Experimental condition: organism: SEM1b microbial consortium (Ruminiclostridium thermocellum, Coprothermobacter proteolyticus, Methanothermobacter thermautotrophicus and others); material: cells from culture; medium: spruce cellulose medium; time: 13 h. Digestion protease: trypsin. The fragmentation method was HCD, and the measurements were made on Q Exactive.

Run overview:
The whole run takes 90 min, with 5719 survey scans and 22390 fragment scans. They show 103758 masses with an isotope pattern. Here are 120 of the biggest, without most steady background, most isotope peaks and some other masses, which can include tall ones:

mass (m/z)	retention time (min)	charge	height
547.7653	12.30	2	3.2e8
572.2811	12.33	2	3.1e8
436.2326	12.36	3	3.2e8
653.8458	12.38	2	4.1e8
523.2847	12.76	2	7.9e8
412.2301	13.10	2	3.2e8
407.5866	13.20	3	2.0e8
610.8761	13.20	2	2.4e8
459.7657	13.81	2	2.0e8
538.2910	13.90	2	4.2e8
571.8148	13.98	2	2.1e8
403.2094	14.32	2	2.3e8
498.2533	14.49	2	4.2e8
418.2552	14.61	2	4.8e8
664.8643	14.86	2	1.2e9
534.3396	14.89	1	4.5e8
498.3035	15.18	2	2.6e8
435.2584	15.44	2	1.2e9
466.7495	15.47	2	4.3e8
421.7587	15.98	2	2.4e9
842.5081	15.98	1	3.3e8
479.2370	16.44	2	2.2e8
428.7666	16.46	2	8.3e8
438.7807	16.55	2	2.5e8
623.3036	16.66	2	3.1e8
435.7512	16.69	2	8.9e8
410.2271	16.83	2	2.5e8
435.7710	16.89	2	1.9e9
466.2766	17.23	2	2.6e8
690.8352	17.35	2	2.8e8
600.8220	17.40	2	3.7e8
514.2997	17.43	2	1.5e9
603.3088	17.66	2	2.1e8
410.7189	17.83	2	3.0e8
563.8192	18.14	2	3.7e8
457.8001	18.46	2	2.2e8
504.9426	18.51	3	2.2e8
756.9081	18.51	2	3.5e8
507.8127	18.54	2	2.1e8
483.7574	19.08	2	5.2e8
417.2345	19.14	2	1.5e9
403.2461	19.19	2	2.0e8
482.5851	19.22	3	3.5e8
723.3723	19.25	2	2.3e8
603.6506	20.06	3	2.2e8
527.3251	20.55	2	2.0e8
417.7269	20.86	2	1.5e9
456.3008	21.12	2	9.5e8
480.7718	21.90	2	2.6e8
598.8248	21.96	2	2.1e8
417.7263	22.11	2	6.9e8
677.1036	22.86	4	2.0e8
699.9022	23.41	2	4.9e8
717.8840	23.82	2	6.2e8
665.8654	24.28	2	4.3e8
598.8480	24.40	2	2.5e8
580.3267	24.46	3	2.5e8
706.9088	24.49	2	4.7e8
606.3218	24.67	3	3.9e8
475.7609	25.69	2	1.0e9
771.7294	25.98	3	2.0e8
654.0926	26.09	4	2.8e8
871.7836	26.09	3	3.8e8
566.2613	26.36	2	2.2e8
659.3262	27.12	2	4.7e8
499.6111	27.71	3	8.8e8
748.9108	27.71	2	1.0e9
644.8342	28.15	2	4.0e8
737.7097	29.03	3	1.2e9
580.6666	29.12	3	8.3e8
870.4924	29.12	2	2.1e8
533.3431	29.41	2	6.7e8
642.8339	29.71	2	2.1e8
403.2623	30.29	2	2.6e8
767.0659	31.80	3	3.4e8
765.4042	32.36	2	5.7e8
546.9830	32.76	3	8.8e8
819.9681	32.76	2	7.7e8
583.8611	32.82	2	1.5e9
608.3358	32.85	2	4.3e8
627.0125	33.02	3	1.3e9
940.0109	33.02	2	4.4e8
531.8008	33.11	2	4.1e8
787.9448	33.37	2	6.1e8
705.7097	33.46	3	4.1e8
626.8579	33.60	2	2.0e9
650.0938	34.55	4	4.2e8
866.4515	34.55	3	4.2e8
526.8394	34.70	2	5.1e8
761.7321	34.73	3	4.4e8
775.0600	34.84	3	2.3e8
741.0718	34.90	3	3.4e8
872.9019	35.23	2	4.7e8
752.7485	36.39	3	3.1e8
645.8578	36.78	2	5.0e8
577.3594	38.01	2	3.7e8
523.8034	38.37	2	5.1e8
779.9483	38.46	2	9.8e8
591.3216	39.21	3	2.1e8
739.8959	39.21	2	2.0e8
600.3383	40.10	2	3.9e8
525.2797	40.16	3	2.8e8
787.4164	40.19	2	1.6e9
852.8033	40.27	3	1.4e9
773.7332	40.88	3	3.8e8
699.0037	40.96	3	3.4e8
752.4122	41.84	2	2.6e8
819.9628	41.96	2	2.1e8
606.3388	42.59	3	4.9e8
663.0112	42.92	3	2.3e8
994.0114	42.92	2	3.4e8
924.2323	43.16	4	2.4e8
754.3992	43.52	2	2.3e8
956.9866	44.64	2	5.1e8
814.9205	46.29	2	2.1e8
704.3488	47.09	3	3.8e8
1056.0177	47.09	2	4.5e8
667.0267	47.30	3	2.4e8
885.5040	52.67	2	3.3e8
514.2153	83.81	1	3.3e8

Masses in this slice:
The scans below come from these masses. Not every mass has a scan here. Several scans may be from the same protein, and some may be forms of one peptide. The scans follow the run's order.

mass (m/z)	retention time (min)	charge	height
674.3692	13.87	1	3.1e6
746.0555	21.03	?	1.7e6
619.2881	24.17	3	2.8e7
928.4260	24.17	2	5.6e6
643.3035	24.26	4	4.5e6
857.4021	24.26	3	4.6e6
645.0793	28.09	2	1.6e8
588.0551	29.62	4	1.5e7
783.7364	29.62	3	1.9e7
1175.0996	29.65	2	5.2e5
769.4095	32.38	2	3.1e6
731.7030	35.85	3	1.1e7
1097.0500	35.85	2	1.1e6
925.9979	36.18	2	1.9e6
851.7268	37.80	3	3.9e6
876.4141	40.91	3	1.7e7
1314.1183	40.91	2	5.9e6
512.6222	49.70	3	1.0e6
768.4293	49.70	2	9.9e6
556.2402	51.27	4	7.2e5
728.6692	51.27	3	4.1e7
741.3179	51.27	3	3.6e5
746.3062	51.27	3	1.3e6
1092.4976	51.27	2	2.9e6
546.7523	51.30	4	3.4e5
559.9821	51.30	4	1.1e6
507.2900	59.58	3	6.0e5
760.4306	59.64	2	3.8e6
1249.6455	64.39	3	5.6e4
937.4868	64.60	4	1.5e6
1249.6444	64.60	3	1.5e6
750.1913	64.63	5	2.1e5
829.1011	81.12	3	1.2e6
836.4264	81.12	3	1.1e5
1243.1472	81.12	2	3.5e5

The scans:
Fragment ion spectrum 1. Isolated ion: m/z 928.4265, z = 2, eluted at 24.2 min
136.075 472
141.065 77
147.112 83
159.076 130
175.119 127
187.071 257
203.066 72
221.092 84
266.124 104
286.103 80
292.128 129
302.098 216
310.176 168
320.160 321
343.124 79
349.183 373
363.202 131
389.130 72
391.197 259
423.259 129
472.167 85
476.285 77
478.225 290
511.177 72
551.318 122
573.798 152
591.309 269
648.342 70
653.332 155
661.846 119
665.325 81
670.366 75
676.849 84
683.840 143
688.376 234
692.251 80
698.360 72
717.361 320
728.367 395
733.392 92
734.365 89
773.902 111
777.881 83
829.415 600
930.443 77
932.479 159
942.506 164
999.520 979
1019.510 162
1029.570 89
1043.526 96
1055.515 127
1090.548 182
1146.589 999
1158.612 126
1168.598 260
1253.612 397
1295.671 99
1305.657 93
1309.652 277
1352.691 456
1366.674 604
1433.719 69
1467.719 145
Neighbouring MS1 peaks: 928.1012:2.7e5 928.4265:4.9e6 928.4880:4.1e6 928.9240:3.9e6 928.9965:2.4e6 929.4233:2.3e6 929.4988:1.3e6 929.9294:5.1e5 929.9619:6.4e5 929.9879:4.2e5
Leading candidate: GEDSTGYFGLTHLESSR
Probability: 0.99
Ions assigned: immonium Y = 136.075; a2 = 159.076; y1 = 175.119; b2 = 187.071; internal DS = 203.066; internal GY = 221.092; b3 = 302.098; y3 = 349.183; b4 = 389.130; b5-18 = 472.167; y4 = 478.225; y10^2 = 573.798; y5 = 591.309; y12^2 = 683.840; b7-18 = 692.251; y6 = 728.367; y13^2 = 734.365; y14^2 = 777.881; y7 = 829.415; y8 = 942.506; y9 = 999.520; y10 = 1146.589; y11 = 1309.652; y12 = 1366.674; y13 = 1467.719

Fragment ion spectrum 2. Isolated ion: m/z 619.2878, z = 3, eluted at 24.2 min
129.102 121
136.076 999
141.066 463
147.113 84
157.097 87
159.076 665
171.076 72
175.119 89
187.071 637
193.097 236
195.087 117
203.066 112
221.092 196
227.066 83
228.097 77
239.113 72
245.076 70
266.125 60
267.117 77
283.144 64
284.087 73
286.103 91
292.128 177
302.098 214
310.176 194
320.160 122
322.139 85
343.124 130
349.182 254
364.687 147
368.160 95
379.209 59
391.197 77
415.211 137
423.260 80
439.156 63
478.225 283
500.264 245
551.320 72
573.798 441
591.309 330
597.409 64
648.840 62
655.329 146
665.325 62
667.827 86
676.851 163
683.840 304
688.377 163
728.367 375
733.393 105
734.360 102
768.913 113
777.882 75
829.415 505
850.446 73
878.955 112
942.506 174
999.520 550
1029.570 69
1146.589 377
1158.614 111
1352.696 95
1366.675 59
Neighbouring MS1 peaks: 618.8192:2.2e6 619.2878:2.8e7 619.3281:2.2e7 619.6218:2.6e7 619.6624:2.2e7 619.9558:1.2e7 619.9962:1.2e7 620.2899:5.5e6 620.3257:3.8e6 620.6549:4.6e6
The same neutral mass as scan 1, in a different charge state and at about the same time. The peaks in common include scan 1's y8, y9, y10, y10^2, y12, y12^2, y13^2 and y14^2.
Leading candidate: GEDSTGYFGLTHLESSR
Probability: 0.99
Ions assigned: immonium Y = 136.076; a2 = 159.076; y1 = 175.119; b2 = 187.071; internal GY-28 = 193.097; internal DS = 203.066; internal GY = 221.092; internal ED-18 = 227.066; internal TH = 239.113; internal ED = 245.076; b3-18 = 284.087; b3 = 302.098; internal TGY = 322.139; y3 = 349.182; y6^2 = 364.687; internal GYF = 368.160; y7^2 = 415.211; y4 = 478.225; y9^2 = 500.264; y10^2 = 573.798; y5 = 591.309; y11^2 = 655.329; y12^2 = 683.840; y6 = 728.367; y13^2 = 734.360; y14^2 = 777.882; y7 = 829.415; y8 = 942.506; y9 = 999.520; y10 = 1146.589; y12 = 1366.675

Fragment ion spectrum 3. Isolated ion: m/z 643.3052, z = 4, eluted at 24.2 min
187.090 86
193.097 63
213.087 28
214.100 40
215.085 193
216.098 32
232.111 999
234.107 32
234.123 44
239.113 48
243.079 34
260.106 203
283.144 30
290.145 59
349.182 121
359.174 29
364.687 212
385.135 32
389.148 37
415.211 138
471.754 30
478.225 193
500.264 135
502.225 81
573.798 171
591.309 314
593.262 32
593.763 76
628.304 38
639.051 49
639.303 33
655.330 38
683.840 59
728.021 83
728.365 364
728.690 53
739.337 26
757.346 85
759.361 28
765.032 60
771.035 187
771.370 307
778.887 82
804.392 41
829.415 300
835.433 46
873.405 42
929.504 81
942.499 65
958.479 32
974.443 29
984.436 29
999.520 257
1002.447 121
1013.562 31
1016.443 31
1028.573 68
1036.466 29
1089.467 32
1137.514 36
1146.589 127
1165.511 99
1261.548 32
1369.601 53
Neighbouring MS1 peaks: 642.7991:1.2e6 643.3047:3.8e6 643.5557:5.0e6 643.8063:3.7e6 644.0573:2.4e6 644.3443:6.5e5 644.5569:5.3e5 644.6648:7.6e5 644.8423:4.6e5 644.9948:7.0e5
Compared with scan 2, this peptide measures about 714.35 Da heavier. The peaks in common include that scan's y7^2, y8, y9, y9^2, y10, y10^2, y11^2 and y12^2. Shifted by that mass: scan 2's b3 to 1016.443 (b9 here).
Leading candidate: C(cam)VEGLRGEDSTGYFGLTHLESSR
Probability: 0.99
Ions assigned: a2 = 232.111; internal TH = 239.113; b2 = 260.106; y3 = 349.182; y6^2 = 364.687; b3 = 389.148; y7^2 = 415.211; y8^2 = 471.754; y4 = 478.225; y9^2 = 500.264; y10^2 = 573.798; y5 = 591.309; b11-18^2 = 593.763; prec-17^4 = 639.051; prec-17^4 isotope = 639.303; y11^2 = 655.330; y12^2 = 683.840; y20^3 = 728.021; y6 = 728.365; y21^3 = 771.035; y21^3 isotope = 771.370; y7 = 829.415; y8 = 942.499; y9 = 999.520; b9 = 1016.443; y10 = 1146.589; b12 = 1261.548

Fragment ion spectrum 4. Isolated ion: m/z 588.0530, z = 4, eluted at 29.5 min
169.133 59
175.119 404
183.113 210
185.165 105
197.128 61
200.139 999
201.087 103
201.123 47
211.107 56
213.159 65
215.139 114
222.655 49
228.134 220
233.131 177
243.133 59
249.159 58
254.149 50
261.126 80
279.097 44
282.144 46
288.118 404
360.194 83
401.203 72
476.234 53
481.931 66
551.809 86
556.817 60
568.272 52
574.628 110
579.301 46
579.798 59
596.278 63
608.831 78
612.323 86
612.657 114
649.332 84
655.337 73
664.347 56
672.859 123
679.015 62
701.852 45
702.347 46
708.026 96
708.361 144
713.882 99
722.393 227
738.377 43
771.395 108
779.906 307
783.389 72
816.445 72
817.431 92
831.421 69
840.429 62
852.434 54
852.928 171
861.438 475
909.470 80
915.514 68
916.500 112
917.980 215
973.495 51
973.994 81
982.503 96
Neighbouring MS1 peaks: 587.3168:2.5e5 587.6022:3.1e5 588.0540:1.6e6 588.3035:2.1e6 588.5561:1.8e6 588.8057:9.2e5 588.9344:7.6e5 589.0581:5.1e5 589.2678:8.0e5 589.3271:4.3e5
Leading candidate: NISAELYDVQNPFREELRR
Probability: 0.99
Ions assigned: y1 = 175.119; internal IS-18 = 183.113; a2 = 200.139; internal AE = 201.087; internal IS = 201.123; b2-17 = 211.107; internal EL-28 = 215.139; y3^2 = 222.655; b2 = 228.134; internal EL = 243.133; internal YD = 279.097; internal SAE = 288.118; internal ISAE = 401.203; y11^3 = 481.931; y8^2 = 551.809; y13^3 = 574.628; y9^2 = 608.831; y14^3 = 612.323; y14^3 isotope = 612.657; y15^3 = 655.337; y10-17^2 = 664.347; y10^2 = 672.859; y16^3 = 679.015; y17^3 = 708.026; y17^3 isotope = 708.361; y11-17^2 = 713.882; y11^2 = 722.393; y12-17^2 = 771.395; y12^2 = 779.906; y13-18^2 = 852.434; y13-17^2 = 852.928; y13^2 = 861.438; y14-17^2 = 909.470; y14^2 = 917.980; y15-18^2 = 973.495; y15-17^2 = 973.994; y15^2 = 982.503

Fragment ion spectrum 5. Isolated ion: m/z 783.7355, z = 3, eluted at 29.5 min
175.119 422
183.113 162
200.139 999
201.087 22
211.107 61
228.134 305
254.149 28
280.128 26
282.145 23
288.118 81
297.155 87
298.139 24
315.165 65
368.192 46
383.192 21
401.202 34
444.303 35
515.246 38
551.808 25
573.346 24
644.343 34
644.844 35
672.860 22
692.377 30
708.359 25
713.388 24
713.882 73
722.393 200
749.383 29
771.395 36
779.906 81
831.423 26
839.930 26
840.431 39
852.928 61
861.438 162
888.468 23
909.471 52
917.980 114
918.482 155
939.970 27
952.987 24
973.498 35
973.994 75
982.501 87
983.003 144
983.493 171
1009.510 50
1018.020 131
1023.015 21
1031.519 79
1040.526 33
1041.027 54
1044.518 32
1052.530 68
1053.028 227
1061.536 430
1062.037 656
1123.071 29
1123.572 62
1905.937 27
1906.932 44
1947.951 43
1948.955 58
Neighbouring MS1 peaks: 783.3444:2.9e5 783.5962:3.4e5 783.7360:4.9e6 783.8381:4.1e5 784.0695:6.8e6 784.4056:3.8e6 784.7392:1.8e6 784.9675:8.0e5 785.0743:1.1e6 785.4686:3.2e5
Same neutral mass as scan 4, in a different charge state and at about the same time. Recurring here: that scan's y1, y8^2, y10^2, y11^2, y12^2, y13^2, y14^2 and y15^2.
Leading candidate: NISAELYDVQNPFREELRR
Probability: 0.99
Ions assigned: y1 = 175.119; a2 = 200.139; internal AE = 201.087; b2-17 = 211.107; b2 = 228.134; internal SAE = 288.118; b3-18 = 297.155; b3-17 = 298.139; b3 = 315.165; b4-18 = 368.192; internal ISAE = 401.202; y3 = 444.303; b5 = 515.246; y8^2 = 551.808; y4 = 573.346; y10^2 = 672.860; y11-18^2 = 713.388; y11-17^2 = 713.882; y11^2 = 722.393; y12-17^2 = 771.395; y12^2 = 779.906; y13-17^2 = 852.928; y13^2 = 861.438; y14-17^2 = 909.471; y14^2 = 917.980; y14^2 isotope = 918.482; y15-18^2 = 973.498; y15-17^2 = 973.994; y15^2 = 982.501; y15^2 isotope = 983.003; y16-17^2 = 1009.510; y16^2 = 1018.020; y17-18^2 = 1052.530; y17-17^2 = 1053.028; y17^2 = 1061.536; y17^2 isotope = 1062.037

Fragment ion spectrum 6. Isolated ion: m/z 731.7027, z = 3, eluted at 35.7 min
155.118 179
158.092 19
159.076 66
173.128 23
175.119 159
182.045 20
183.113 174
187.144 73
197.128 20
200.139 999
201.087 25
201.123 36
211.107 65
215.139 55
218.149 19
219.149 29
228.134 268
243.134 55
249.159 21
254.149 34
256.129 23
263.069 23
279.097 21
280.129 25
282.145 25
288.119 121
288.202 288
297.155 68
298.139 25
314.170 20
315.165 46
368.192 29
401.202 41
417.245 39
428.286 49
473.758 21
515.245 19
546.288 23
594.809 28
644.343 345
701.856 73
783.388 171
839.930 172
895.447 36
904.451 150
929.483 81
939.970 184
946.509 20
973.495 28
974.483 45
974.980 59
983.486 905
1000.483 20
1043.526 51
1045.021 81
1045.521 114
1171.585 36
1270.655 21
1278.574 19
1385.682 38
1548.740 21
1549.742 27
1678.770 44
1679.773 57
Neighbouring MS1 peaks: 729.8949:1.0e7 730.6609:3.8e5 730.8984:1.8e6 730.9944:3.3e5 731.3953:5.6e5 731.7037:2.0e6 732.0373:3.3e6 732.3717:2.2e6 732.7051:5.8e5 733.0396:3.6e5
Relative to scan 4, this peptide measures about 156.10 Da lighter. The peaks in common include scan 4's b2 and y1. Moved by the same mass, divided by the ion's charge: that scan's y8^2 to 473.758 (y7^2 here), y10^2 to 594.809 (y9^2 here), y11^2 to 644.343 (y10^2 here), y12^2 to 701.856 (y11^2 here), y13^2 to 783.388 (y12^2 here).
Leading candidate: NISAELYDVQNPFREELR
Probability: 0.99
Ions assigned: y1-17 = 158.092; internal SA = 159.076; internal IS-28 = 173.128; y1 = 175.119; internal IS-18 = 183.113; a2 = 200.139; internal AE = 201.087; internal IS = 201.123; b2-17 = 211.107; internal EL-28 = 215.139; b2 = 228.134; internal EL = 243.134; internal YD = 279.097; internal SAE = 288.119; y2 = 288.202; b3-18 = 297.155; b3-17 = 298.139; internal AEL = 314.170; b3 = 315.165; b4-18 = 368.192; internal ISAE = 401.202; y3 = 417.245; y7^2 = 473.758; b5 = 515.245; y4 = 546.288; y9^2 = 594.809; y10^2 = 644.343; y11^2 = 701.856; y12^2 = 783.388; y13^2 = 839.930; y14-18^2 = 895.447; y14^2 = 904.451; y7-17 = 929.483; y15^2 = 939.970; y7 = 946.509; y16-18^2 = 974.483; y16-17^2 = 974.980; y16^2 = 983.486; y8-17 = 1043.526; y9-17 = 1171.585; y10-17 = 1270.655; y11-17 = 1385.682; y12-17 = 1548.740; y12-17 isotope = 1549.742

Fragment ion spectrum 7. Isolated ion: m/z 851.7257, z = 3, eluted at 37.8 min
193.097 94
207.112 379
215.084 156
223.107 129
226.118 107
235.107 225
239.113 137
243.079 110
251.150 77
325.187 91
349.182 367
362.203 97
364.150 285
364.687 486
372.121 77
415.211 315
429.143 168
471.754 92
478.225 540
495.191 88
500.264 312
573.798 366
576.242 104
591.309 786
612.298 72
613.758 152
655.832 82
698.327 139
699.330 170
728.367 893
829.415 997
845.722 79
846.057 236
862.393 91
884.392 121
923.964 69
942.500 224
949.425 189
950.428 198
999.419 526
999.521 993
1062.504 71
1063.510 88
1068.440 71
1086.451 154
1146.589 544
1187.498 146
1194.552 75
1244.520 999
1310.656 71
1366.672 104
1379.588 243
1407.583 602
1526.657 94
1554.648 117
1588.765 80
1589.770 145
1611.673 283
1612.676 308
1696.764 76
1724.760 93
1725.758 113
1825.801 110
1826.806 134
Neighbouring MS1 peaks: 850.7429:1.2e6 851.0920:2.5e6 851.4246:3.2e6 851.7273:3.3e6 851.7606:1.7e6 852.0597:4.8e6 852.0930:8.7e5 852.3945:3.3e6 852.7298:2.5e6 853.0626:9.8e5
Compared with scan 3, this peptide measures about 17.04 Da lighter. The peaks in common include that scan's y7, y7^2, y8, y8^2, y9, y9^2, y10 and y10^2. Moved by the same mass: scan 3's b3 to 372.121, b9 to 999.419, b12 to 1244.520.
Leading candidate: C(pyrocam)VEGLRGEDSTGYFGLTHLESSR
Probability: 0.75
Ions assigned: a2 = 215.084; internal TH = 239.113; b2 = 243.079; internal HL = 251.150; y3 = 349.182; y6^2 = 364.687; b3 = 372.121; y7^2 = 415.211; b4 = 429.143; y8^2 = 471.754; y4 = 478.225; y9^2 = 500.264; y10^2 = 573.798; y5 = 591.309; b12-18^2 = 613.758; b6 = 698.327; y6 = 728.367; y7 = 829.415; prec-18^3 = 845.722; prec-17^3 = 846.057; b8 = 884.392; y8 = 942.500; b9 = 999.419; y9 = 999.521; b10-18 = 1068.440; b10 = 1086.451; y10 = 1146.589; b11 = 1187.498; b12 = 1244.520; y12 = 1366.672; a13 = 1379.588; b13 = 1407.583; a14 = 1526.657; b14 = 1554.648; b15 = 1611.673; b15 isotope = 1612.676; a16 = 1696.764; b16 = 1724.760; b16 isotope = 1725.758; b17 = 1825.801; b17 isotope = 1826.806

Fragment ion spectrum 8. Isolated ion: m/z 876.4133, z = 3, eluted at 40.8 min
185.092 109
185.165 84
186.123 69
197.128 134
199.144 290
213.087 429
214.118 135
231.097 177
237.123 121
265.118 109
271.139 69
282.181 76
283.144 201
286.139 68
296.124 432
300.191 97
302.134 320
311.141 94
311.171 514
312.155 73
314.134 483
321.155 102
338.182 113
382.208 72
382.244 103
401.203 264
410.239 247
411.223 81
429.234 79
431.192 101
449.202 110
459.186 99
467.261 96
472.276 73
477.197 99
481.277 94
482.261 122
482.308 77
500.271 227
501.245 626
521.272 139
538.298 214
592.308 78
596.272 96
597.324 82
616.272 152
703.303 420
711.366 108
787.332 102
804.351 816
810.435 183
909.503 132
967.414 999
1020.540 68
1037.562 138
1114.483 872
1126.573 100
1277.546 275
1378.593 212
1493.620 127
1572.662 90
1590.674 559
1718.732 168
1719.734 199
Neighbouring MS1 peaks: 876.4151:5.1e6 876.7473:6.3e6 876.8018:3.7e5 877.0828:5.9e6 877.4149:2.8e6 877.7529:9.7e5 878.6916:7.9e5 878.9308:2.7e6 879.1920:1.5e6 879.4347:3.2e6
Leading candidate: VVTEAPVNVGAPDTYFYTSDYYR
Probability: 0.99
Ions assigned: internal PD-28 = 185.092; internal VN-28 = 186.123; internal PV = 197.128; b2 = 199.144; internal PD = 213.087; internal VN = 214.118; internal TE = 231.097; internal TY-28 = 237.123; internal TY = 265.118; internal NVG = 271.139; b3-18 = 282.181; internal YF-28 = 283.144; internal PDT-18 = 296.124; b3 = 300.191; internal TEA = 302.134; internal YF = 311.141; internal PVN = 311.171; internal PDT = 314.134; y2-17 = 321.155; y2 = 338.182; internal APVN = 382.208; internal VTEA = 401.203; internal PVNV = 410.239; b4-18 = 411.223; b4 = 429.234; internal PVNVG = 467.261; a5 = 472.276; internal PDTY = 477.197; b5-18 = 482.261; b5 = 500.271; y3 = 501.245; internal PVNVGA = 538.298; b6 = 597.324; y4 = 616.272; y5 = 703.303; y6-17 = 787.332; y6 = 804.351; b8 = 810.435; b9 = 909.503; y7 = 967.414; b11-17 = 1020.540; b11 = 1037.562; y8 = 1114.483; y9 = 1277.546; y10 = 1378.593; y11 = 1493.620; y12-18 = 1572.662; y12 = 1590.674; y14 = 1718.732; y14 isotope = 1719.734

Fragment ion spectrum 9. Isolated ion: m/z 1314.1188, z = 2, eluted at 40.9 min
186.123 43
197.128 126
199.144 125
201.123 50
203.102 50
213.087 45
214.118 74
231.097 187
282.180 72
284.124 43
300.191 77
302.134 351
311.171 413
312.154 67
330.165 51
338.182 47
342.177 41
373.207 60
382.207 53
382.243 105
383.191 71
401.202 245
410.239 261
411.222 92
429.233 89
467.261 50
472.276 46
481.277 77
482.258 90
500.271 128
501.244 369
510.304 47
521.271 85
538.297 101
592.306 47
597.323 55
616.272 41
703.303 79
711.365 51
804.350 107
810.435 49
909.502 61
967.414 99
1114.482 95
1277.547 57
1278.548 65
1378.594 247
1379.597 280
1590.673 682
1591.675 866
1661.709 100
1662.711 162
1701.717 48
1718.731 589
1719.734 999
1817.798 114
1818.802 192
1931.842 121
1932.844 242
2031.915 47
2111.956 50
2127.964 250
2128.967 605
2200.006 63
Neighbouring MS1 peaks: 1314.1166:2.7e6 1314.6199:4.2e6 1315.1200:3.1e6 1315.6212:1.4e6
Same neutral mass as scan 8, at another charge and at about the same time. Recurring here: scan 8's y5, y6, y7, y8, y9, y10, y12 and y14.
Leading candidate: VVTEAPVNVGAPDTYFYTSDYYR
Probability: 0.99
Ions assigned: b2 = 199.144; b3-18 = 282.180; internal APD = 284.124; b3 = 300.191; internal TEA = 302.134; internal PVN = 311.171; internal VTE-18 = 312.154; internal VTE = 330.165; y2 = 338.182; internal NVGA = 342.177; internal APVN = 382.207; internal VTEA = 401.202; internal PVNV = 410.239; b4-18 = 411.222; b4 = 429.233; internal PVNVG = 467.261; a5 = 472.276; b5-18 = 482.258; b5 = 500.271; y3 = 501.244; internal PVNVGA = 538.297; b6 = 597.323; y4 = 616.272; y5 = 703.303; y6 = 804.350; b8 = 810.435; b9 = 909.502; y7 = 967.414; y8 = 1114.482; y9 = 1277.547; y9 isotope = 1278.548; y10 = 1378.594; y10 isotope = 1379.597; y12 = 1590.673; y12 isotope = 1591.675; y13 = 1661.709; y13 isotope = 1662.711; y14-17 = 1701.717; y14 = 1718.731; y14 isotope = 1719.734; y15 = 1817.798; y15 isotope = 1818.802; y16 = 1931.842; y16 isotope = 1932.844; y18 = 2127.964; y18 isotope = 2128.967

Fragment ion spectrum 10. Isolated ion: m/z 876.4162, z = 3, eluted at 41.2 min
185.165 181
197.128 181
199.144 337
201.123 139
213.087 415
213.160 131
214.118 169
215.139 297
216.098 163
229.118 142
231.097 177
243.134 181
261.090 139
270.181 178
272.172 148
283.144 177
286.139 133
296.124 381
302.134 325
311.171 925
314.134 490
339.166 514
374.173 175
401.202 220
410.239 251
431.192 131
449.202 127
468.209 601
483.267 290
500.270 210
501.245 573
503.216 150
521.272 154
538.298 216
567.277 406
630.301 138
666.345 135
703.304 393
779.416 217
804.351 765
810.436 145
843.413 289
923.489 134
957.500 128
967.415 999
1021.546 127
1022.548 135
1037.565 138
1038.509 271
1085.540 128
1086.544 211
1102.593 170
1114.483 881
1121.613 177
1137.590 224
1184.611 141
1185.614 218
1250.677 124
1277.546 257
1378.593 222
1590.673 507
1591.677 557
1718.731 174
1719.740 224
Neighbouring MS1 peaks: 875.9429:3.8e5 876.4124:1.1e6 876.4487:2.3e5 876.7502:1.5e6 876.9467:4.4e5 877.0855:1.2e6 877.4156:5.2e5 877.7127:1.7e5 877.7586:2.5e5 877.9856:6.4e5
The same neutral mass as scan 9, at another charge and at about the same time. The peaks in common include that scan's y5, y6, y7, y8, y9, y10, y12 and y14.
Leading candidate: VVTEAPVNVGAPDTYFYTSDYYR
Probability: 0.99
Ions assigned: b2 = 199.144; internal PDT-18 = 296.124; internal TEA = 302.134; internal PVN = 311.171; internal PDT = 314.134; internal VTEA = 401.202; internal PVNV = 410.239; b5 = 500.270; y3 = 501.245; internal PVNVGA = 538.298; y5 = 703.304; y6 = 804.351; b8 = 810.436; y7 = 967.415; b11 = 1037.565; y8 = 1114.483; y9 = 1277.546; y10 = 1378.593; y12 = 1590.673; y12 isotope = 1591.677; y14 = 1718.731; y14 isotope = 1719.740

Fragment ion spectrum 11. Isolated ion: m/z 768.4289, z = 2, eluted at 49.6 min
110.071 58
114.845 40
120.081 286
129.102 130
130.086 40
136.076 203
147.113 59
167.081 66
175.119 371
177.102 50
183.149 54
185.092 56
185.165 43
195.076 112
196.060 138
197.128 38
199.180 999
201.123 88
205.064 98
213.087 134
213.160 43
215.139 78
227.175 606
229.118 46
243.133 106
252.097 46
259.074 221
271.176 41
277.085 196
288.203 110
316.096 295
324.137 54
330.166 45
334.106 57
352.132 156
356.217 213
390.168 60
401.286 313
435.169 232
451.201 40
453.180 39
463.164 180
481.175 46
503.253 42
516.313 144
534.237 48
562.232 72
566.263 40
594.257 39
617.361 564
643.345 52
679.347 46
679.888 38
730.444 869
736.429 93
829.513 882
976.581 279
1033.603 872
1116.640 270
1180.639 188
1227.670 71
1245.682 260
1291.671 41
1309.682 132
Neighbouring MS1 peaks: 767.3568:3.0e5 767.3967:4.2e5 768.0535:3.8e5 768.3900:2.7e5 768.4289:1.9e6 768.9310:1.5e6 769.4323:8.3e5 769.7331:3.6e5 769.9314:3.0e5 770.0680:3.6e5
Leading candidate: LLEM(ox)GFVITDIIR
Probability: 0.99
Ions assigned: immonium F = 120.081; y1 = 175.119; internal VI-28 = 185.165; internal IT-18 = 197.128; a2 = 199.180; internal DI-28 = 201.123; internal M(ox)G = 205.064; internal VI = 213.160; internal IT = 215.139; b2 = 227.175; internal DI = 229.118; internal LE = 243.133; internal EM(ox)-18 = 259.074; y2-17 = 271.176; internal EM(ox) = 277.085; y2 = 288.203; internal EM(ox)G-18 = 316.096; internal ITD = 330.166; internal EM(ox)G = 334.106; internal M(ox)GF = 352.132; b3 = 356.217; internal LEM(ox) = 390.168; y3 = 401.286; internal M(ox)GFV = 451.201; internal EM(ox)GF = 481.175; b4 = 503.253; y4 = 516.313; y5 = 617.361; b6-64 = 643.345; y6 = 730.444; prec-64^2 = 736.429; y7 = 829.513; y8 = 976.581; y9 = 1033.603; y10-64 = 1116.640; y10 = 1180.639; y11-64 = 1245.682; y11-18 = 1291.671; y11 = 1309.682

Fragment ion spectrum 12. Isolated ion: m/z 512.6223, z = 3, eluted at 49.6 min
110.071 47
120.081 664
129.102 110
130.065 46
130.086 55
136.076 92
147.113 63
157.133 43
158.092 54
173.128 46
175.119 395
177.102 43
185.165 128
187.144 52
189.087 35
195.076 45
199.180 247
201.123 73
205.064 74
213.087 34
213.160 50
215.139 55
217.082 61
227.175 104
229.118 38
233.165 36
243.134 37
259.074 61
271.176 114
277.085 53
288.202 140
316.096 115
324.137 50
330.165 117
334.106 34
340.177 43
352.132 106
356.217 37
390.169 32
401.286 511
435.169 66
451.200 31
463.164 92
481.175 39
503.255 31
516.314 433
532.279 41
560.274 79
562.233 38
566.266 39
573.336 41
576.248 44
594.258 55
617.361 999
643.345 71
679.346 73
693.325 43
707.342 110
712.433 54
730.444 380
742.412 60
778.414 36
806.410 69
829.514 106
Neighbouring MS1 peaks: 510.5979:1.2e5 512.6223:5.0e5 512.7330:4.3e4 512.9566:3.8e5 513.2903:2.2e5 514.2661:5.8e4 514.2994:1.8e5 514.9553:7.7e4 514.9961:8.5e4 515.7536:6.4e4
Same neutral mass as scan 11, in a different charge state and at about the same time. The peaks in common include scan 11's b4, y1, y2, y3, y4, y5, y6 and y7.
Leading candidate: LLEM(ox)GFVITDIIR
Probability: 0.99
Ions assigned: immonium F = 120.081; y1-17 = 158.092; y1 = 175.119; internal VI-28 = 185.165; internal IT-28 = 187.144; internal TD-28 = 189.087; a2 = 199.180; internal DI-28 = 201.123; internal M(ox)G = 205.064; internal VI = 213.160; internal IT = 215.139; internal TD = 217.082; b2 = 227.175; internal DI = 229.118; internal LE = 243.134; internal EM(ox)-18 = 259.074; y2-17 = 271.176; internal EM(ox) = 277.085; y2 = 288.202; internal EM(ox)G-18 = 316.096; internal ITD = 330.165; internal EM(ox)G = 334.106; internal M(ox)GF = 352.132; b3 = 356.217; internal LEM(ox) = 390.169; y3 = 401.286; internal M(ox)GFV = 451.200; internal EM(ox)GF = 481.175; b4 = 503.255; y4 = 516.314; a5 = 532.279; b5 = 560.274; y5 = 617.361; b6-64 = 643.345; a6 = 679.346; b6 = 707.342; y6-18 = 712.433; y6 = 730.444; b7-64 = 742.412; a7 = 778.414; b7 = 806.410; y7 = 829.514

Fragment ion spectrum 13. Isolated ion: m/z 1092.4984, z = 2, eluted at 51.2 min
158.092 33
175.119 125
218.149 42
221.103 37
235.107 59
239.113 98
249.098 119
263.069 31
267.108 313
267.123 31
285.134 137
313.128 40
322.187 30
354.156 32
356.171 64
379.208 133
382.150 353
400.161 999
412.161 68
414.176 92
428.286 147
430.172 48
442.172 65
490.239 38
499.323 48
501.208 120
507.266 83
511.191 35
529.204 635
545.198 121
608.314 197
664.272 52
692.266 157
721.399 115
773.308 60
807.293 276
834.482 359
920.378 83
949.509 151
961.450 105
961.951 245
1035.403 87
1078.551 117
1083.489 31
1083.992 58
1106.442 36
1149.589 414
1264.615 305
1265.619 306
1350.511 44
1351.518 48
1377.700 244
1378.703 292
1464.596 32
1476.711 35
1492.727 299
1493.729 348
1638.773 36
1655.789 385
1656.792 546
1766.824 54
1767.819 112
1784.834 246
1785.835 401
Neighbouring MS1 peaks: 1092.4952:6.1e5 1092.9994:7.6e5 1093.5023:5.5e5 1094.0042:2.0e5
Leading candidate: DFHEYDLDAEDLLTQGFR
Probability: 0.99
Ions assigned: y1-17 = 158.092; y1 = 175.119; a2 = 235.107; internal HE-28 = 239.113; internal HE-18 = 249.098; internal HE = 267.108; internal FH = 285.134; y2 = 322.187; y3 = 379.208; b3-18 = 382.150; b3 = 400.161; internal HEY-18 = 412.161; internal FHE = 414.176; internal HEY = 430.172; y4-17 = 490.239; a4 = 501.208; y4 = 507.266; b4-18 = 511.191; b4 = 529.204; internal HEYD = 545.198; y5 = 608.314; a5 = 664.272; b5 = 692.266; y6 = 721.399; b6 = 807.293; y7 = 834.482; b7 = 920.378; y8 = 949.509; y16^2 = 961.450; b8 = 1035.403; y9 = 1078.551; prec-18^2 = 1083.489; prec-17^2 = 1083.992; b9 = 1106.442; y10 = 1149.589; y11 = 1264.615; y11 isotope = 1265.619; b11 = 1350.511; b11 isotope = 1351.518; y12 = 1377.700; y12 isotope = 1378.703; y13 = 1492.727; y13 isotope = 1493.729; y14-17 = 1638.773; y14 = 1655.789; y14 isotope = 1656.792; y15-18 = 1766.824; y15-17 = 1767.819; y15 = 1784.834; y15 isotope = 1785.835

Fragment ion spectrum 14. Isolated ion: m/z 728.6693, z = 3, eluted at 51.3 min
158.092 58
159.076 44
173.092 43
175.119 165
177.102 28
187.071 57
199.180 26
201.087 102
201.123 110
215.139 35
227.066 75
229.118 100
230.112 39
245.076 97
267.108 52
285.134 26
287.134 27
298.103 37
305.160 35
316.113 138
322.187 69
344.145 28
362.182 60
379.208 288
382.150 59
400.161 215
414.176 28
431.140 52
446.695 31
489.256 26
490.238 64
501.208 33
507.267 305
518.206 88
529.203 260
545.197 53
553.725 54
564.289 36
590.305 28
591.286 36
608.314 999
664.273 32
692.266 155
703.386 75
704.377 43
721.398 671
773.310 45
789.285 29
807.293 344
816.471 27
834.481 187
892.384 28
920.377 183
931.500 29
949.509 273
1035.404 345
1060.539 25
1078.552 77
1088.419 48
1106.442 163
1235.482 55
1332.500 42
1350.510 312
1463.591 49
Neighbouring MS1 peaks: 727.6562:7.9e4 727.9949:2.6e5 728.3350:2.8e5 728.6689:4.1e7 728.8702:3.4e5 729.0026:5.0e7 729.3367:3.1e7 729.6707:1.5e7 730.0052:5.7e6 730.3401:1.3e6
Same neutral mass as scan 13, at another charge and at about the same time. Recurring here: scan 13's y2, y3, y4, y5, y6, y7, y8 and y9.
Leading candidate: DFHEYDLDAEDLLTQGFR
Probability: 0.99
Ions assigned: y1-17 = 158.092; internal DA-28 = 159.076; internal AE-28 = 173.092; y1 = 175.119; internal DA = 187.071; internal AE = 201.087; internal DL-28 = 201.123; internal LT = 215.139; internal ED-18 = 227.066; internal DL = 229.118; internal TQ = 230.112; internal ED = 245.076; internal HE = 267.108; internal FH = 285.134; internal TQG = 287.134; internal DAE-18 = 298.103; y2-17 = 305.160; internal DAE = 316.113; y2 = 322.187; internal DLD = 344.145; y3-17 = 362.182; y3 = 379.208; b3-18 = 382.150; b3 = 400.161; internal FHE = 414.176; internal DAED = 431.140; y4-18 = 489.256; y4-17 = 490.238; a4 = 501.208; y4 = 507.267; b8^2 = 518.206; b4 = 529.203; internal HEYD = 545.197; b9^2 = 553.725; y5-18 = 590.305; y5-17 = 591.286; y5 = 608.314; a5 = 664.273; b5 = 692.266; y6-18 = 703.386; y6-17 = 704.377; y6 = 721.398; b6-18 = 789.285; b6 = 807.293; y7-18 = 816.471; y7 = 834.481; a7 = 892.384; b7 = 920.377; y8-18 = 931.500; y8 = 949.509; b8 = 1035.404; y9-18 = 1060.539; y9 = 1078.552; b9 = 1106.442; b10 = 1235.482; b11-18 = 1332.500; b11 = 1350.510; b12 = 1463.591

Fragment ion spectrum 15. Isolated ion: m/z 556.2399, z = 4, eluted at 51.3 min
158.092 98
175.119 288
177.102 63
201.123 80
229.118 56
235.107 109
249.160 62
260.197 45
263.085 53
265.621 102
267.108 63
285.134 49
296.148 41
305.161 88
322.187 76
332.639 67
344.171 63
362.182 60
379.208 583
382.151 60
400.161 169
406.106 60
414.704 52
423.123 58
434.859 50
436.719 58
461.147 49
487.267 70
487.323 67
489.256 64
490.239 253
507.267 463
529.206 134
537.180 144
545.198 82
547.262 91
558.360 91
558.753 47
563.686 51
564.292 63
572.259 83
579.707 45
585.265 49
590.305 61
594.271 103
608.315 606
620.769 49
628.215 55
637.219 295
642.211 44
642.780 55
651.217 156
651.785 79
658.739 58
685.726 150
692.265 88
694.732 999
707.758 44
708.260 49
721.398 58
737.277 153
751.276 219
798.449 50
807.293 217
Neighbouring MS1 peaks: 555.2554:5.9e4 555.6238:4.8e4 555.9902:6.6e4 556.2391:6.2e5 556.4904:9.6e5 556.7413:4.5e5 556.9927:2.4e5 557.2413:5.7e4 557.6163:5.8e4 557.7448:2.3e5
Relative to scan 14, the neutral mass is about 37.94 Da heavier. Recurring here: scan 14's b5, b6, y1, y2, y3, y4, y5 and y6. Moved by the same mass, divided by the ion's charge: that scan's b8^2 to 537.180.
Leading candidate: DFHEYDLDAEDLLTQGFR with a calcium ion in place of two protons (+37.947 Da) (unlocalised)
Probability: 0.90
Ions assigned: y1-17 = 158.092; y1 = 175.119; internal DL-28 = 201.123; internal DL = 229.118; a2 = 235.107; internal HE = 267.108; internal FH = 285.134; y5-17^2 = 296.148; y2-17 = 305.161; y2 = 322.187; y3-17 = 362.182; y3 = 379.208; b3-18 = 382.151; b3 = 400.161; y4-18 = 489.256; y4-17 = 490.239; y4 = 507.267; b4 = 529.206; b8^2 = 537.180; internal HEYD = 545.198; y5-18 = 590.305; y5 = 608.315; b10-18^2 = 628.215; b10^2 = 637.219; y11-18^2 = 642.780; y11^2 = 651.785; b11-18^2 = 685.726; b5 = 692.265; b11^2 = 694.732; y6 = 721.398; b12^2 = 751.276; b6 = 807.293

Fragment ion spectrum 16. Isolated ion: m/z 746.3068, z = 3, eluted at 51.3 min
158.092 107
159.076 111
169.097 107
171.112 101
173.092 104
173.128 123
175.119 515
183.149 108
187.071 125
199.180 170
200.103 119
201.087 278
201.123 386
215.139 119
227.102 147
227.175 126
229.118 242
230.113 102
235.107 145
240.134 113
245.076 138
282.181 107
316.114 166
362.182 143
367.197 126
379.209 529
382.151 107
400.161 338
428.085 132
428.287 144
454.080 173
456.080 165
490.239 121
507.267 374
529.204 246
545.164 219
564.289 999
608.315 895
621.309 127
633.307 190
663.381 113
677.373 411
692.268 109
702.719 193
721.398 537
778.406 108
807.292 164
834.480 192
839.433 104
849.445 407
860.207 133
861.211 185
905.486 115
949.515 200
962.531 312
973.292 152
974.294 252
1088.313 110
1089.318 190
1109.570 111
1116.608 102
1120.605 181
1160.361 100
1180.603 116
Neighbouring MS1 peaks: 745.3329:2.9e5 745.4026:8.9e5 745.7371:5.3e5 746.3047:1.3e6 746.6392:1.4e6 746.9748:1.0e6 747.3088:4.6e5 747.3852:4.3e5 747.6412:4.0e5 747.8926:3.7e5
Compared with scan 14, the neutral mass is about 52.91 Da heavier. Shared peaks include scan 14's b5, y1, y3, y4, y5, y6, y7 and y8. Shifted by that mass: scan 14's b6 to 860.207, b7 to 973.292, b8 to 1088.313.
Leading candidate: DFHEYDLDAEDLLTQGFR, carrying an iron(III) ion in place of three protons (+52.911 Da) at an undetermined site
Probability: 0.90
Ions assigned: y1-17 = 158.092; y1 = 175.119; a2 = 235.107; internal DAE = 316.114; y3-17 = 362.182; y3 = 379.209; b3-18 = 382.151; b3 = 400.161; y4-17 = 490.239; y4 = 507.267; b4 = 529.204; y5 = 608.315; b5 = 692.268; y6 = 721.398; y7 = 834.480; b6 = 860.207; y8 = 949.515; b7 = 973.292; b8 = 1088.313

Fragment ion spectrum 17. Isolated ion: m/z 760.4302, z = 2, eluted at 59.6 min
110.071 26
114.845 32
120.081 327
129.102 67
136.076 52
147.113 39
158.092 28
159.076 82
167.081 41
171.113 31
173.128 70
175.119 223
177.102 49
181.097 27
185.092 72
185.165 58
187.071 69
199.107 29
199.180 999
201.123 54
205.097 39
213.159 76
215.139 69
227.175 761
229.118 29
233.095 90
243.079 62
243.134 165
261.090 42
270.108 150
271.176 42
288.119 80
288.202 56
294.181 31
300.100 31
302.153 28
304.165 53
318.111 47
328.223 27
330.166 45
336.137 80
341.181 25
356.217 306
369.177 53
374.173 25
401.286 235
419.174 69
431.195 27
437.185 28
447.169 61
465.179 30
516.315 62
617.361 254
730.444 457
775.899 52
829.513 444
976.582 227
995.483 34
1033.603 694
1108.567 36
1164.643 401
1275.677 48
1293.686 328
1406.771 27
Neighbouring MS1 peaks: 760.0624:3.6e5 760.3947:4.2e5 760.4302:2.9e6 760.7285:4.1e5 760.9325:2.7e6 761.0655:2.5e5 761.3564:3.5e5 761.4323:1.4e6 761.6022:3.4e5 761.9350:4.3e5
Relative to scan 11, the neutral mass is about 16.00 Da lighter. Shared peaks include that scan's y2, y3, y4, y5, y6, y7, y8 and y9. Moved by the same mass: scan 11's y10 to 1164.643, y11 to 1293.686.
Leading candidate: LLEMGFVITDIIR
Probability: 0.99
Ions assigned: immonium F = 120.081; y1-17 = 158.092; y1 = 175.119; internal GF-28 = 177.102; internal VI-28 = 185.165; a2 = 199.180; internal DI-28 = 201.123; internal GF = 205.097; internal VI = 213.159; internal IT = 215.139; b2 = 227.175; internal DI = 229.118; internal EM-28 = 233.095; internal EM-18 = 243.079; internal LE = 243.134; internal EM = 261.090; y2-17 = 271.176; y2 = 288.202; internal EMG-18 = 300.100; internal GFV = 304.165; internal EMG = 318.111; a3 = 328.223; internal ITD = 330.166; internal MGF = 336.137; b3 = 356.217; internal LEM = 374.173; y3 = 401.286; internal LEMG = 431.195; internal EMGF = 465.179; y4 = 516.315; y5 = 617.361; y6 = 730.444; y7 = 829.513; y8 = 976.582; y9 = 1033.603; y10 = 1164.643; y11-18 = 1275.677; y11 = 1293.686; y12 = 1406.771

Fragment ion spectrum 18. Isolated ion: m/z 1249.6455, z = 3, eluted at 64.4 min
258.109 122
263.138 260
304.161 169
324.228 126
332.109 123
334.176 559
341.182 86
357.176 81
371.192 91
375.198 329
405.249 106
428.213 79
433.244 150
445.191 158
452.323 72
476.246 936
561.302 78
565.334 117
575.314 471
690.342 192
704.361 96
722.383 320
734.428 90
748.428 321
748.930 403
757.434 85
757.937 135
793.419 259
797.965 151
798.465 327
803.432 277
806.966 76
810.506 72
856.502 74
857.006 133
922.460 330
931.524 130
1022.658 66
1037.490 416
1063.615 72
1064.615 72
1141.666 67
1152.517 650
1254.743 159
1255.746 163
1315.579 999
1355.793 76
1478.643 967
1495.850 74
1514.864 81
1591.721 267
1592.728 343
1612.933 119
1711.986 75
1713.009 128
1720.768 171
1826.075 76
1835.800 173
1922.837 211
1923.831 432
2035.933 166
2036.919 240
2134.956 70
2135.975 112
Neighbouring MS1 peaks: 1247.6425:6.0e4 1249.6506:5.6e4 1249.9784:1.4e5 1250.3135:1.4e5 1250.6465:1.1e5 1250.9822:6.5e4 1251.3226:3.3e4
Leading candidate: VYAVQELKPLITGTVVLSDELYYDDEAFVTAER
Probability: 0.99
Ions assigned: internal QE = 258.109; b2 = 263.138; y2 = 304.161; internal PLI = 324.228; internal SDE = 332.109; b3 = 334.176; internal VQE = 357.176; internal QEL = 371.192; y3 = 375.198; a4 = 405.249; internal AVQE = 428.213; b4 = 433.244; internal LSDE = 445.191; internal LKPL = 452.323; y4 = 476.246; b5 = 561.302; y5 = 575.314; b6 = 690.342; y6 = 722.383; b14-18^2 = 748.428; b14-18^2 isotope = 748.930; b14^2 = 757.434; b14^2 isotope = 757.937; y7 = 793.419; b15-18^2 = 797.965; b7 = 803.432; b15^2 = 806.966; b16^2 = 856.502; b16^2 isotope = 857.006; y8 = 922.460; b8 = 931.524; y9 = 1037.490; b10 = 1141.666; y10 = 1152.517; b11 = 1254.743; b11 isotope = 1255.746; y11 = 1315.579; b12 = 1355.793; y12 = 1478.643; b14-18 = 1495.850; y13 = 1591.721; y13 isotope = 1592.728; b15 = 1612.933; b16 = 1711.986; y14 = 1720.768; y15 = 1835.800; y16 = 1922.837; y16 isotope = 1923.831

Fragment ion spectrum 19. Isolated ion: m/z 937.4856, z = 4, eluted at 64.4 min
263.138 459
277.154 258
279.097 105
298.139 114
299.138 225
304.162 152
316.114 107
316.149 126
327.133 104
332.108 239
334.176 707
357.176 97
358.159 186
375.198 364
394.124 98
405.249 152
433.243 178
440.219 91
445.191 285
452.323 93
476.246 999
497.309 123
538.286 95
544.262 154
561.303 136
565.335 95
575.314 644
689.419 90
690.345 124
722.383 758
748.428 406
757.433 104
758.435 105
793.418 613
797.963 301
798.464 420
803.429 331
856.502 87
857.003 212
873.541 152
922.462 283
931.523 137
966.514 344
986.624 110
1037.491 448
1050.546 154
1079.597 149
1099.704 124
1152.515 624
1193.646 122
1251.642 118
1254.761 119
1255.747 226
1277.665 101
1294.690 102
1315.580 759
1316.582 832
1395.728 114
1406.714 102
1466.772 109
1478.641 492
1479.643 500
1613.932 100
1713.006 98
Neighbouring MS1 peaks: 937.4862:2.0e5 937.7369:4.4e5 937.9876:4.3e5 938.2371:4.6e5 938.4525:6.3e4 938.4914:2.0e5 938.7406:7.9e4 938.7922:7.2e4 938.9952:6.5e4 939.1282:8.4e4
Same neutral mass as scan 18, in a different charge state and at about the same time. The peaks in common include that scan's y5, y6, y7, y8, y9, y10, y11 and y12.
Leading candidate: VYAVQELKPLITGTVVLSDELYYDDEAFVTAER
Probability: 0.99
Ions assigned: b2 = 263.138; internal LY = 277.154; internal YD = 279.097; internal LSD-18 = 298.139; internal YY-28 = 299.138; y2 = 304.162; internal DEA = 316.114; internal LSD = 316.149; internal YY = 327.133; internal SDE = 332.108; b3 = 334.176; internal VQE = 357.176; internal DEL = 358.159; y3 = 375.198; internal YDD = 394.124; a4 = 405.249; b4 = 433.243; internal LYY = 440.219; internal LSDE = 445.191; internal LKPL = 452.323; y4 = 476.246; b5 = 561.303; y5 = 575.314; b6 = 690.345; y6 = 722.383; b14-18^2 = 748.428; b14^2 = 757.433; y7 = 793.418; b15-18^2 = 797.963; b15-18^2 isotope = 798.464; b7 = 803.429; b16^2 = 856.502; y8 = 922.462; b8 = 931.523; y9 = 1037.491; y10 = 1152.515; y11 = 1315.580; y11 isotope = 1316.582; y12 = 1478.641; y12 isotope = 1479.643

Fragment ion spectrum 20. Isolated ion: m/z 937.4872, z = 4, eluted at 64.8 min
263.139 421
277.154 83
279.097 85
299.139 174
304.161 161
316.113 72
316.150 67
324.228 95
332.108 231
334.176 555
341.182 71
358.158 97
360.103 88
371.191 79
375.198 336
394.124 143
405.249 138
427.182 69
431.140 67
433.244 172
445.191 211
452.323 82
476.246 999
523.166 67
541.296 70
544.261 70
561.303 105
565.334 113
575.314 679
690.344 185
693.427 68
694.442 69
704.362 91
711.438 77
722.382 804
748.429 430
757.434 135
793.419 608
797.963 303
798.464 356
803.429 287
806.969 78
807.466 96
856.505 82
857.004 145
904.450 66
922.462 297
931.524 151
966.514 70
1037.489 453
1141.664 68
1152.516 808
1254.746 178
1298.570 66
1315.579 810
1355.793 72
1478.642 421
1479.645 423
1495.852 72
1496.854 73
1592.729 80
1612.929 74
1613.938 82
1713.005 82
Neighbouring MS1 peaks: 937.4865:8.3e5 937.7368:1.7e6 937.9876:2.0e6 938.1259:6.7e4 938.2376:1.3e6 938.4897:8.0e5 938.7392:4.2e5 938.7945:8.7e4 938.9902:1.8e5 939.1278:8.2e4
Same neutral mass as scan 18, at another charge and at about the same time. Shared peaks include scan 18's y5, y6, y7, y8, y9, y10, y11 and y12.
Leading candidate: VYAVQELKPLITGTVVLSDELYYDDEAFVTAER
Probability: 0.99
Ions assigned: b2 = 263.139; internal LY = 277.154; internal YD = 279.097; y2 = 304.161; internal DEA = 316.113; internal LSD = 316.150; internal PLI = 324.228; internal SDE = 332.108; b3 = 334.176; internal DEL = 358.158; internal DDE = 360.103; internal QEL = 371.191; y3 = 375.198; internal YDD = 394.124; a4 = 405.249; internal DDEA = 431.140; b4 = 433.244; internal LSDE = 445.191; internal LKPL = 452.323; y4 = 476.246; internal YDDE = 523.166; b5 = 561.303; y5 = 575.314; b6 = 690.344; y6 = 722.382; b14-18^2 = 748.429; b14^2 = 757.434; y7 = 793.419; b15-18^2 = 797.963; b15-18^2 isotope = 798.464; b7 = 803.429; b15^2 = 806.969; b15^2 isotope = 807.466; b16^2 = 856.505; b16^2 isotope = 857.004; y8-18 = 904.450; y8 = 922.462; b8 = 931.524; y9 = 1037.489; b10 = 1141.664; y10 = 1152.516; b11 = 1254.746; y11 = 1315.579; b12 = 1355.793; y12 = 1478.642; y12 isotope = 1479.645; b14-18 = 1495.852; b14-18 isotope = 1496.854; b15 = 1612.929; b15 isotope = 1613.938

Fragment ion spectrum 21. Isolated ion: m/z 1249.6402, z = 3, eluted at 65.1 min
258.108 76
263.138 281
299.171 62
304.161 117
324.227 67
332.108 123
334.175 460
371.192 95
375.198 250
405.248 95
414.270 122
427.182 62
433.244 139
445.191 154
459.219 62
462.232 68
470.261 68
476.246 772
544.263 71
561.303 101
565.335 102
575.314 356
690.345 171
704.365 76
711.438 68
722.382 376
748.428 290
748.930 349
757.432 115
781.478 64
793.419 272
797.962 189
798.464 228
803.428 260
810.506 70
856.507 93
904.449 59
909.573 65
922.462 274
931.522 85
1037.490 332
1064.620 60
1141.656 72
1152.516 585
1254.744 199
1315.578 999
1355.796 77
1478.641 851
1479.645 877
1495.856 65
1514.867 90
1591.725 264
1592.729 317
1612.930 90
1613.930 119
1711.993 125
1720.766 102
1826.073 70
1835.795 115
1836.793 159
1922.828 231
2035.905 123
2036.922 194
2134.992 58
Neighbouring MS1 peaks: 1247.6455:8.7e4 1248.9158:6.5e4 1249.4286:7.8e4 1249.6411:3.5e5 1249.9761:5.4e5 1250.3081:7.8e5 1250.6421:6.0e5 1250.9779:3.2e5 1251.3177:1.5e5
Same neutral mass as scan 19, in a different charge state. Recurring here: that scan's y5, y6, y7, y8, y9, y10, y11 and y12.
Leading candidate: VYAVQELKPLITGTVVLSDELYYDDEAFVTAER
Probability: 0.99
Ions assigned: internal QE = 258.108; b2 = 263.138; internal AVQ = 299.171; y2 = 304.161; internal PLI = 324.227; internal SDE = 332.108; b3 = 334.175; internal QEL = 371.192; y3 = 375.198; a4 = 405.248; b4 = 433.244; internal LSDE = 445.191; y4-17 = 459.219; internal YAVQ = 462.232; internal VQEL = 470.261; y4 = 476.246; b5 = 561.303; y5 = 575.314; b6 = 690.345; y6 = 722.382; b14-18^2 = 748.428; b14-18^2 isotope = 748.930; b14^2 = 757.432; y7 = 793.419; b15-18^2 = 797.962; b15-18^2 isotope = 798.464; b7 = 803.428; b16^2 = 856.507; y8-18 = 904.449; y8 = 922.462; b8 = 931.522; y9 = 1037.490; b10 = 1141.656; y10 = 1152.516; b11 = 1254.744; y11 = 1315.578; b12 = 1355.796; y12 = 1478.641; y12 isotope = 1479.645; b14-18 = 1495.856; y13 = 1591.725; y13 isotope = 1592.729; b15 = 1612.930; b15 isotope = 1613.930; b16 = 1711.993; y14 = 1720.766; y15 = 1835.795; y15 isotope = 1836.793; y16 = 1922.828; y17 = 2035.905; y17 isotope = 2036.922; y18 = 2134.992

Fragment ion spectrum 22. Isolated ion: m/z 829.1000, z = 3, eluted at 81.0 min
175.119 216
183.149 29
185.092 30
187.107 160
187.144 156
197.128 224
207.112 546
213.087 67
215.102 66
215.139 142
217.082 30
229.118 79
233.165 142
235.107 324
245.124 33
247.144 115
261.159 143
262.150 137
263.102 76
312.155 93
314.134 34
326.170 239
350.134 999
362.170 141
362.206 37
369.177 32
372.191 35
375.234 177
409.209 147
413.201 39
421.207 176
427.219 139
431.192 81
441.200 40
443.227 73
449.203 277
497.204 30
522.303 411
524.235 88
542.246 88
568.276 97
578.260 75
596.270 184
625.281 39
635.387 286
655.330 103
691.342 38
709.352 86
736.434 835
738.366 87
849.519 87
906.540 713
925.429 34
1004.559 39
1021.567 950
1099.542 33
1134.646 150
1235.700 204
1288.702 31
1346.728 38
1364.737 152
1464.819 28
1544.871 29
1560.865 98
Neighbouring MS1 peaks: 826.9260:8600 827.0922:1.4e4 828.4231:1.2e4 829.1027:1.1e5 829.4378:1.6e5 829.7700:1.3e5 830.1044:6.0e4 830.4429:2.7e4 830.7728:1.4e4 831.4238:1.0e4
Leading candidate: SFDVFITDPVETIDGITLFLSR
Probability: 0.99
Ions assigned: y1 = 175.119; internal DP-28 = 185.092; internal DV-28 = 187.107; internal IT-28 = 187.144; internal PV = 197.128; a2 = 207.112; internal DP = 213.087; internal DV = 215.102; internal IT = 215.139; internal TD = 217.082; internal VE = 229.118; internal FI-28 = 233.165; b2 = 235.107; y2-17 = 245.124; internal VF = 247.144; internal FI = 261.159; y2 = 262.150; internal FD = 263.102; internal DPV = 312.155; internal TDP = 314.134; internal PVE = 326.170; b3 = 350.134; internal FDV = 362.170; internal FIT = 362.206; y3 = 375.234; internal TDPV = 413.201; a4 = 421.207; internal ITDP = 427.219; b4-18 = 431.192; internal DPVE = 441.200; b4 = 449.203; y4 = 522.303; a5 = 568.276; b5-18 = 578.260; b5 = 596.270; y5 = 635.387; internal PVETID = 655.330; b6-18 = 691.342; b6 = 709.352; y6 = 736.434; y7 = 849.519; y8 = 906.540; b8 = 925.429; y9 = 1021.567; y10 = 1134.646; y11 = 1235.700; y12-18 = 1346.728; y12 = 1364.737; y14 = 1560.865

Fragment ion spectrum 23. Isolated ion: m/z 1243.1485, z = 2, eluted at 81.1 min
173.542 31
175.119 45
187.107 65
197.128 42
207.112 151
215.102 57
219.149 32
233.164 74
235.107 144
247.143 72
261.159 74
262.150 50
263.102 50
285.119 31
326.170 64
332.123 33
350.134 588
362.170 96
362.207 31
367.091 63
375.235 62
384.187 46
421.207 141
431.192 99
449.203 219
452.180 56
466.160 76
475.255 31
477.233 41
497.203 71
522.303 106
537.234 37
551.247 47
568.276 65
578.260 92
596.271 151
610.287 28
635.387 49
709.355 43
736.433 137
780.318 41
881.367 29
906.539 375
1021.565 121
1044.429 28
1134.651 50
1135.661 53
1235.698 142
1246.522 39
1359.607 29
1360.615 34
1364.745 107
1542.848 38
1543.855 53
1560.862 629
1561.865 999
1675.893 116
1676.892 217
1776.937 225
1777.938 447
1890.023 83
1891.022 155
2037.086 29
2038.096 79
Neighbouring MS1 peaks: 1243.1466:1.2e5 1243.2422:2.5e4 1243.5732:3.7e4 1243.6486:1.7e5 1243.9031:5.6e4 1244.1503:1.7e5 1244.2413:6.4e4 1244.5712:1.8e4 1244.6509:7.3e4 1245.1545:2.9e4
Same neutral mass as scan 22, at another charge and at about the same time. Shared peaks include scan 22's y5, y6, y8, y9, y10, y11, y12 and y14.
Leading candidate: SFDVFITDPVETIDGITLFLSR
Probability: 0.99
Ions assigned: y1 = 175.119; internal DV-28 = 187.107; internal PV = 197.128; a2 = 207.112; internal DV = 215.102; internal VF-28 = 219.149; internal FI-28 = 233.164; b2 = 235.107; internal VF = 247.143; internal FI = 261.159; y2 = 262.150; internal FD = 263.102; internal PVE = 326.170; b3-18 = 332.123; b3 = 350.134; internal FDV = 362.170; internal FIT = 362.207; y3 = 375.235; a4 = 421.207; b4-18 = 431.192; b4 = 449.203; internal DVFI = 475.255; internal FITD = 477.233; y4 = 522.303; a5 = 568.276; b5-18 = 578.260; b5 = 596.271; y5 = 635.387; b6 = 709.355; y6 = 736.433; y8 = 906.539; y9 = 1021.565; y10 = 1134.651; y10 isotope = 1135.661; y11 = 1235.698; y12 = 1364.745; y14-18 = 1542.848; y14-18 isotope = 1543.855; y14 = 1560.862; y14 isotope = 1561.865; y15 = 1675.893; y15 isotope = 1676.892; y16 = 1776.937; y16 isotope = 1777.938; y17 = 1890.023; y17 isotope = 1891.022; y18 = 2037.086

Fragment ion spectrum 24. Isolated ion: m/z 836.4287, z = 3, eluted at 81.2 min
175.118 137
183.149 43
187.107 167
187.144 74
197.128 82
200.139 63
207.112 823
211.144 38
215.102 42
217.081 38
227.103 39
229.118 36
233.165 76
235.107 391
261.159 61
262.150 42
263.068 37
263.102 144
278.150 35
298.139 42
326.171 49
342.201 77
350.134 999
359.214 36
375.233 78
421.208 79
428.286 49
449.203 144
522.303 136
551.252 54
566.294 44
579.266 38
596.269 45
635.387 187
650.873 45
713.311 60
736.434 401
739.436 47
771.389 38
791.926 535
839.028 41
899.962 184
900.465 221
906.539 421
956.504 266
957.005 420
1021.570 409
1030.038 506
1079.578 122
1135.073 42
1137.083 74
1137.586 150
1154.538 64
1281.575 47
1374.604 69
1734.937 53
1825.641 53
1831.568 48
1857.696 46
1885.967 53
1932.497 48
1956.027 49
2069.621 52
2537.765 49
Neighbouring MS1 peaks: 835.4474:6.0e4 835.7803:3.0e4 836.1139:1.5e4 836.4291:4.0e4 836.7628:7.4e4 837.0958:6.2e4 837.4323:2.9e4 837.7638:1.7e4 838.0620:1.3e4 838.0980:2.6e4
Compared with scan 23, this peptide measures about 21.98 Da heavier. Shared peaks include scan 23's y1, y2, y3, y4, y5, y6, y8 and y9.
Leading candidate: SFDVFITDPVETIDGITLFLSR, carrying a sodium ion in place of a proton (+21.982 Da) at an undetermined site
Probability: 0.90
Ions assigned: y1 = 175.118; internal DV-28 = 187.107; internal PV = 197.128; a2 = 207.112; internal DV = 215.102; internal TD = 217.081; internal ID = 229.118; internal FI-28 = 233.165; b2 = 235.107; internal FI = 261.159; y2 = 262.150; internal FD = 263.102; b3 = 350.134; y3 = 375.233; a4 = 421.208; b4 = 449.203; y4 = 522.303; b5 = 596.269; y5 = 635.387; y6 = 736.434; y14^2 = 791.926; y16^2 = 899.962; y16^2 isotope = 900.465; y8 = 906.539; y17^2 = 956.504; y17^2 isotope = 957.005; y9 = 1021.570; y18^2 = 1030.038; y19^2 = 1079.578; y20^2 = 1137.083; y20^2 isotope = 1137.586

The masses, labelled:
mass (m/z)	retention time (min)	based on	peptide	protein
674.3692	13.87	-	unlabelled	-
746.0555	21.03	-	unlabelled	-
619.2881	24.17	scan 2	GEDSTGYFGLTHLESSR	bpsA
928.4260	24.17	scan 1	GEDSTGYFGLTHLESSR	bpsA
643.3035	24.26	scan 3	C(cam)VEGLRGEDSTGYFGLTHLESSR	bpsA
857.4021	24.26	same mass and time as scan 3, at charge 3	C(cam)VEGLRGEDSTGYFGLTHLESSR	bpsA
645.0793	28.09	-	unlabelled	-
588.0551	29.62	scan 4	NISAELYDVQNPFREELRR	bpsA
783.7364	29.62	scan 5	NISAELYDVQNPFREELRR	bpsA
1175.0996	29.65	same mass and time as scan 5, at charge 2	NISAELYDVQNPFREELRR	bpsA
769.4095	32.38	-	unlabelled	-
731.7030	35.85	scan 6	NISAELYDVQNPFREELR	bpsA
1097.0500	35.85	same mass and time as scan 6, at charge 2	NISAELYDVQNPFREELR	bpsA
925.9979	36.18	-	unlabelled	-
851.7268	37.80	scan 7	C(pyrocam)VEGLRGEDSTGYFGLTHLESSR (uncertain)	bpsA, if the peptide is right
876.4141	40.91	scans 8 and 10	VVTEAPVNVGAPDTYFYTSDYYR	bpsA
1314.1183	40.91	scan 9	VVTEAPVNVGAPDTYFYTSDYYR	bpsA
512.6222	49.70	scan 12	LLEM(ox)GFVITDIIR	bpsA
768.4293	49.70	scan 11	LLEM(ox)GFVITDIIR	bpsA
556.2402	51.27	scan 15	DFHEYDLDAEDLLTQGFR plus a calcium ion in place of two protons (+37.947 Da), site not determined	bpsA
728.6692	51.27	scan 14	DFHEYDLDAEDLLTQGFR	bpsA
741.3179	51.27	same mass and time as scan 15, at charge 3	DFHEYDLDAEDLLTQGFR plus a calcium ion in place of two protons (+37.947 Da), site not determined	bpsA
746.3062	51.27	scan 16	DFHEYDLDAEDLLTQGFR with an iron(III) ion in place of three protons (+52.911 Da) (unlocalised)	bpsA
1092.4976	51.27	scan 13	DFHEYDLDAEDLLTQGFR	bpsA
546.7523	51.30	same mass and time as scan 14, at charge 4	DFHEYDLDAEDLLTQGFR	bpsA
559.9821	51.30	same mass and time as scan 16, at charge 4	DFHEYDLDAEDLLTQGFR with an iron(III) ion in place of three protons (+52.911 Da) (unlocalised)	bpsA
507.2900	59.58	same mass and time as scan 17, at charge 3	LLEMGFVITDIIR	bpsA
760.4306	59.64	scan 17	LLEMGFVITDIIR	bpsA
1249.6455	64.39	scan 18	VYAVQELKPLITGTVVLSDELYYDDEAFVTAER	bpsA
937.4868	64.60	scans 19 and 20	VYAVQELKPLITGTVVLSDELYYDDEAFVTAER	bpsA
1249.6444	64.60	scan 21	VYAVQELKPLITGTVVLSDELYYDDEAFVTAER	bpsA
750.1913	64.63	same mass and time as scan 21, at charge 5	VYAVQELKPLITGTVVLSDELYYDDEAFVTAER	bpsA
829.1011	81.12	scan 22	SFDVFITDPVETIDGITLFLSR	bpsA
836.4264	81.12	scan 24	SFDVFITDPVETIDGITLFLSR with a sodium ion in place of a proton (+21.982 Da); the site is not settled	bpsA
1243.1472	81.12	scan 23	SFDVFITDPVETIDGITLFLSR	bpsA

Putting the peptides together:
- Scans 1, 2, 3, 4, 5, 6, 8, 9, 10, 11, 12, 13, 14, 15, 16, 17, 18, 19, 20, 21, 22, 23 and 24: 9 peptides of N(4)-bis(aminopropyl)spermidine synthase (bpsA, B5Y8E1, Coprothermobacter proteolyticus). These scans cover residues 185-248 and 258-344 of its 344 residues. Scan 7 may belong here too.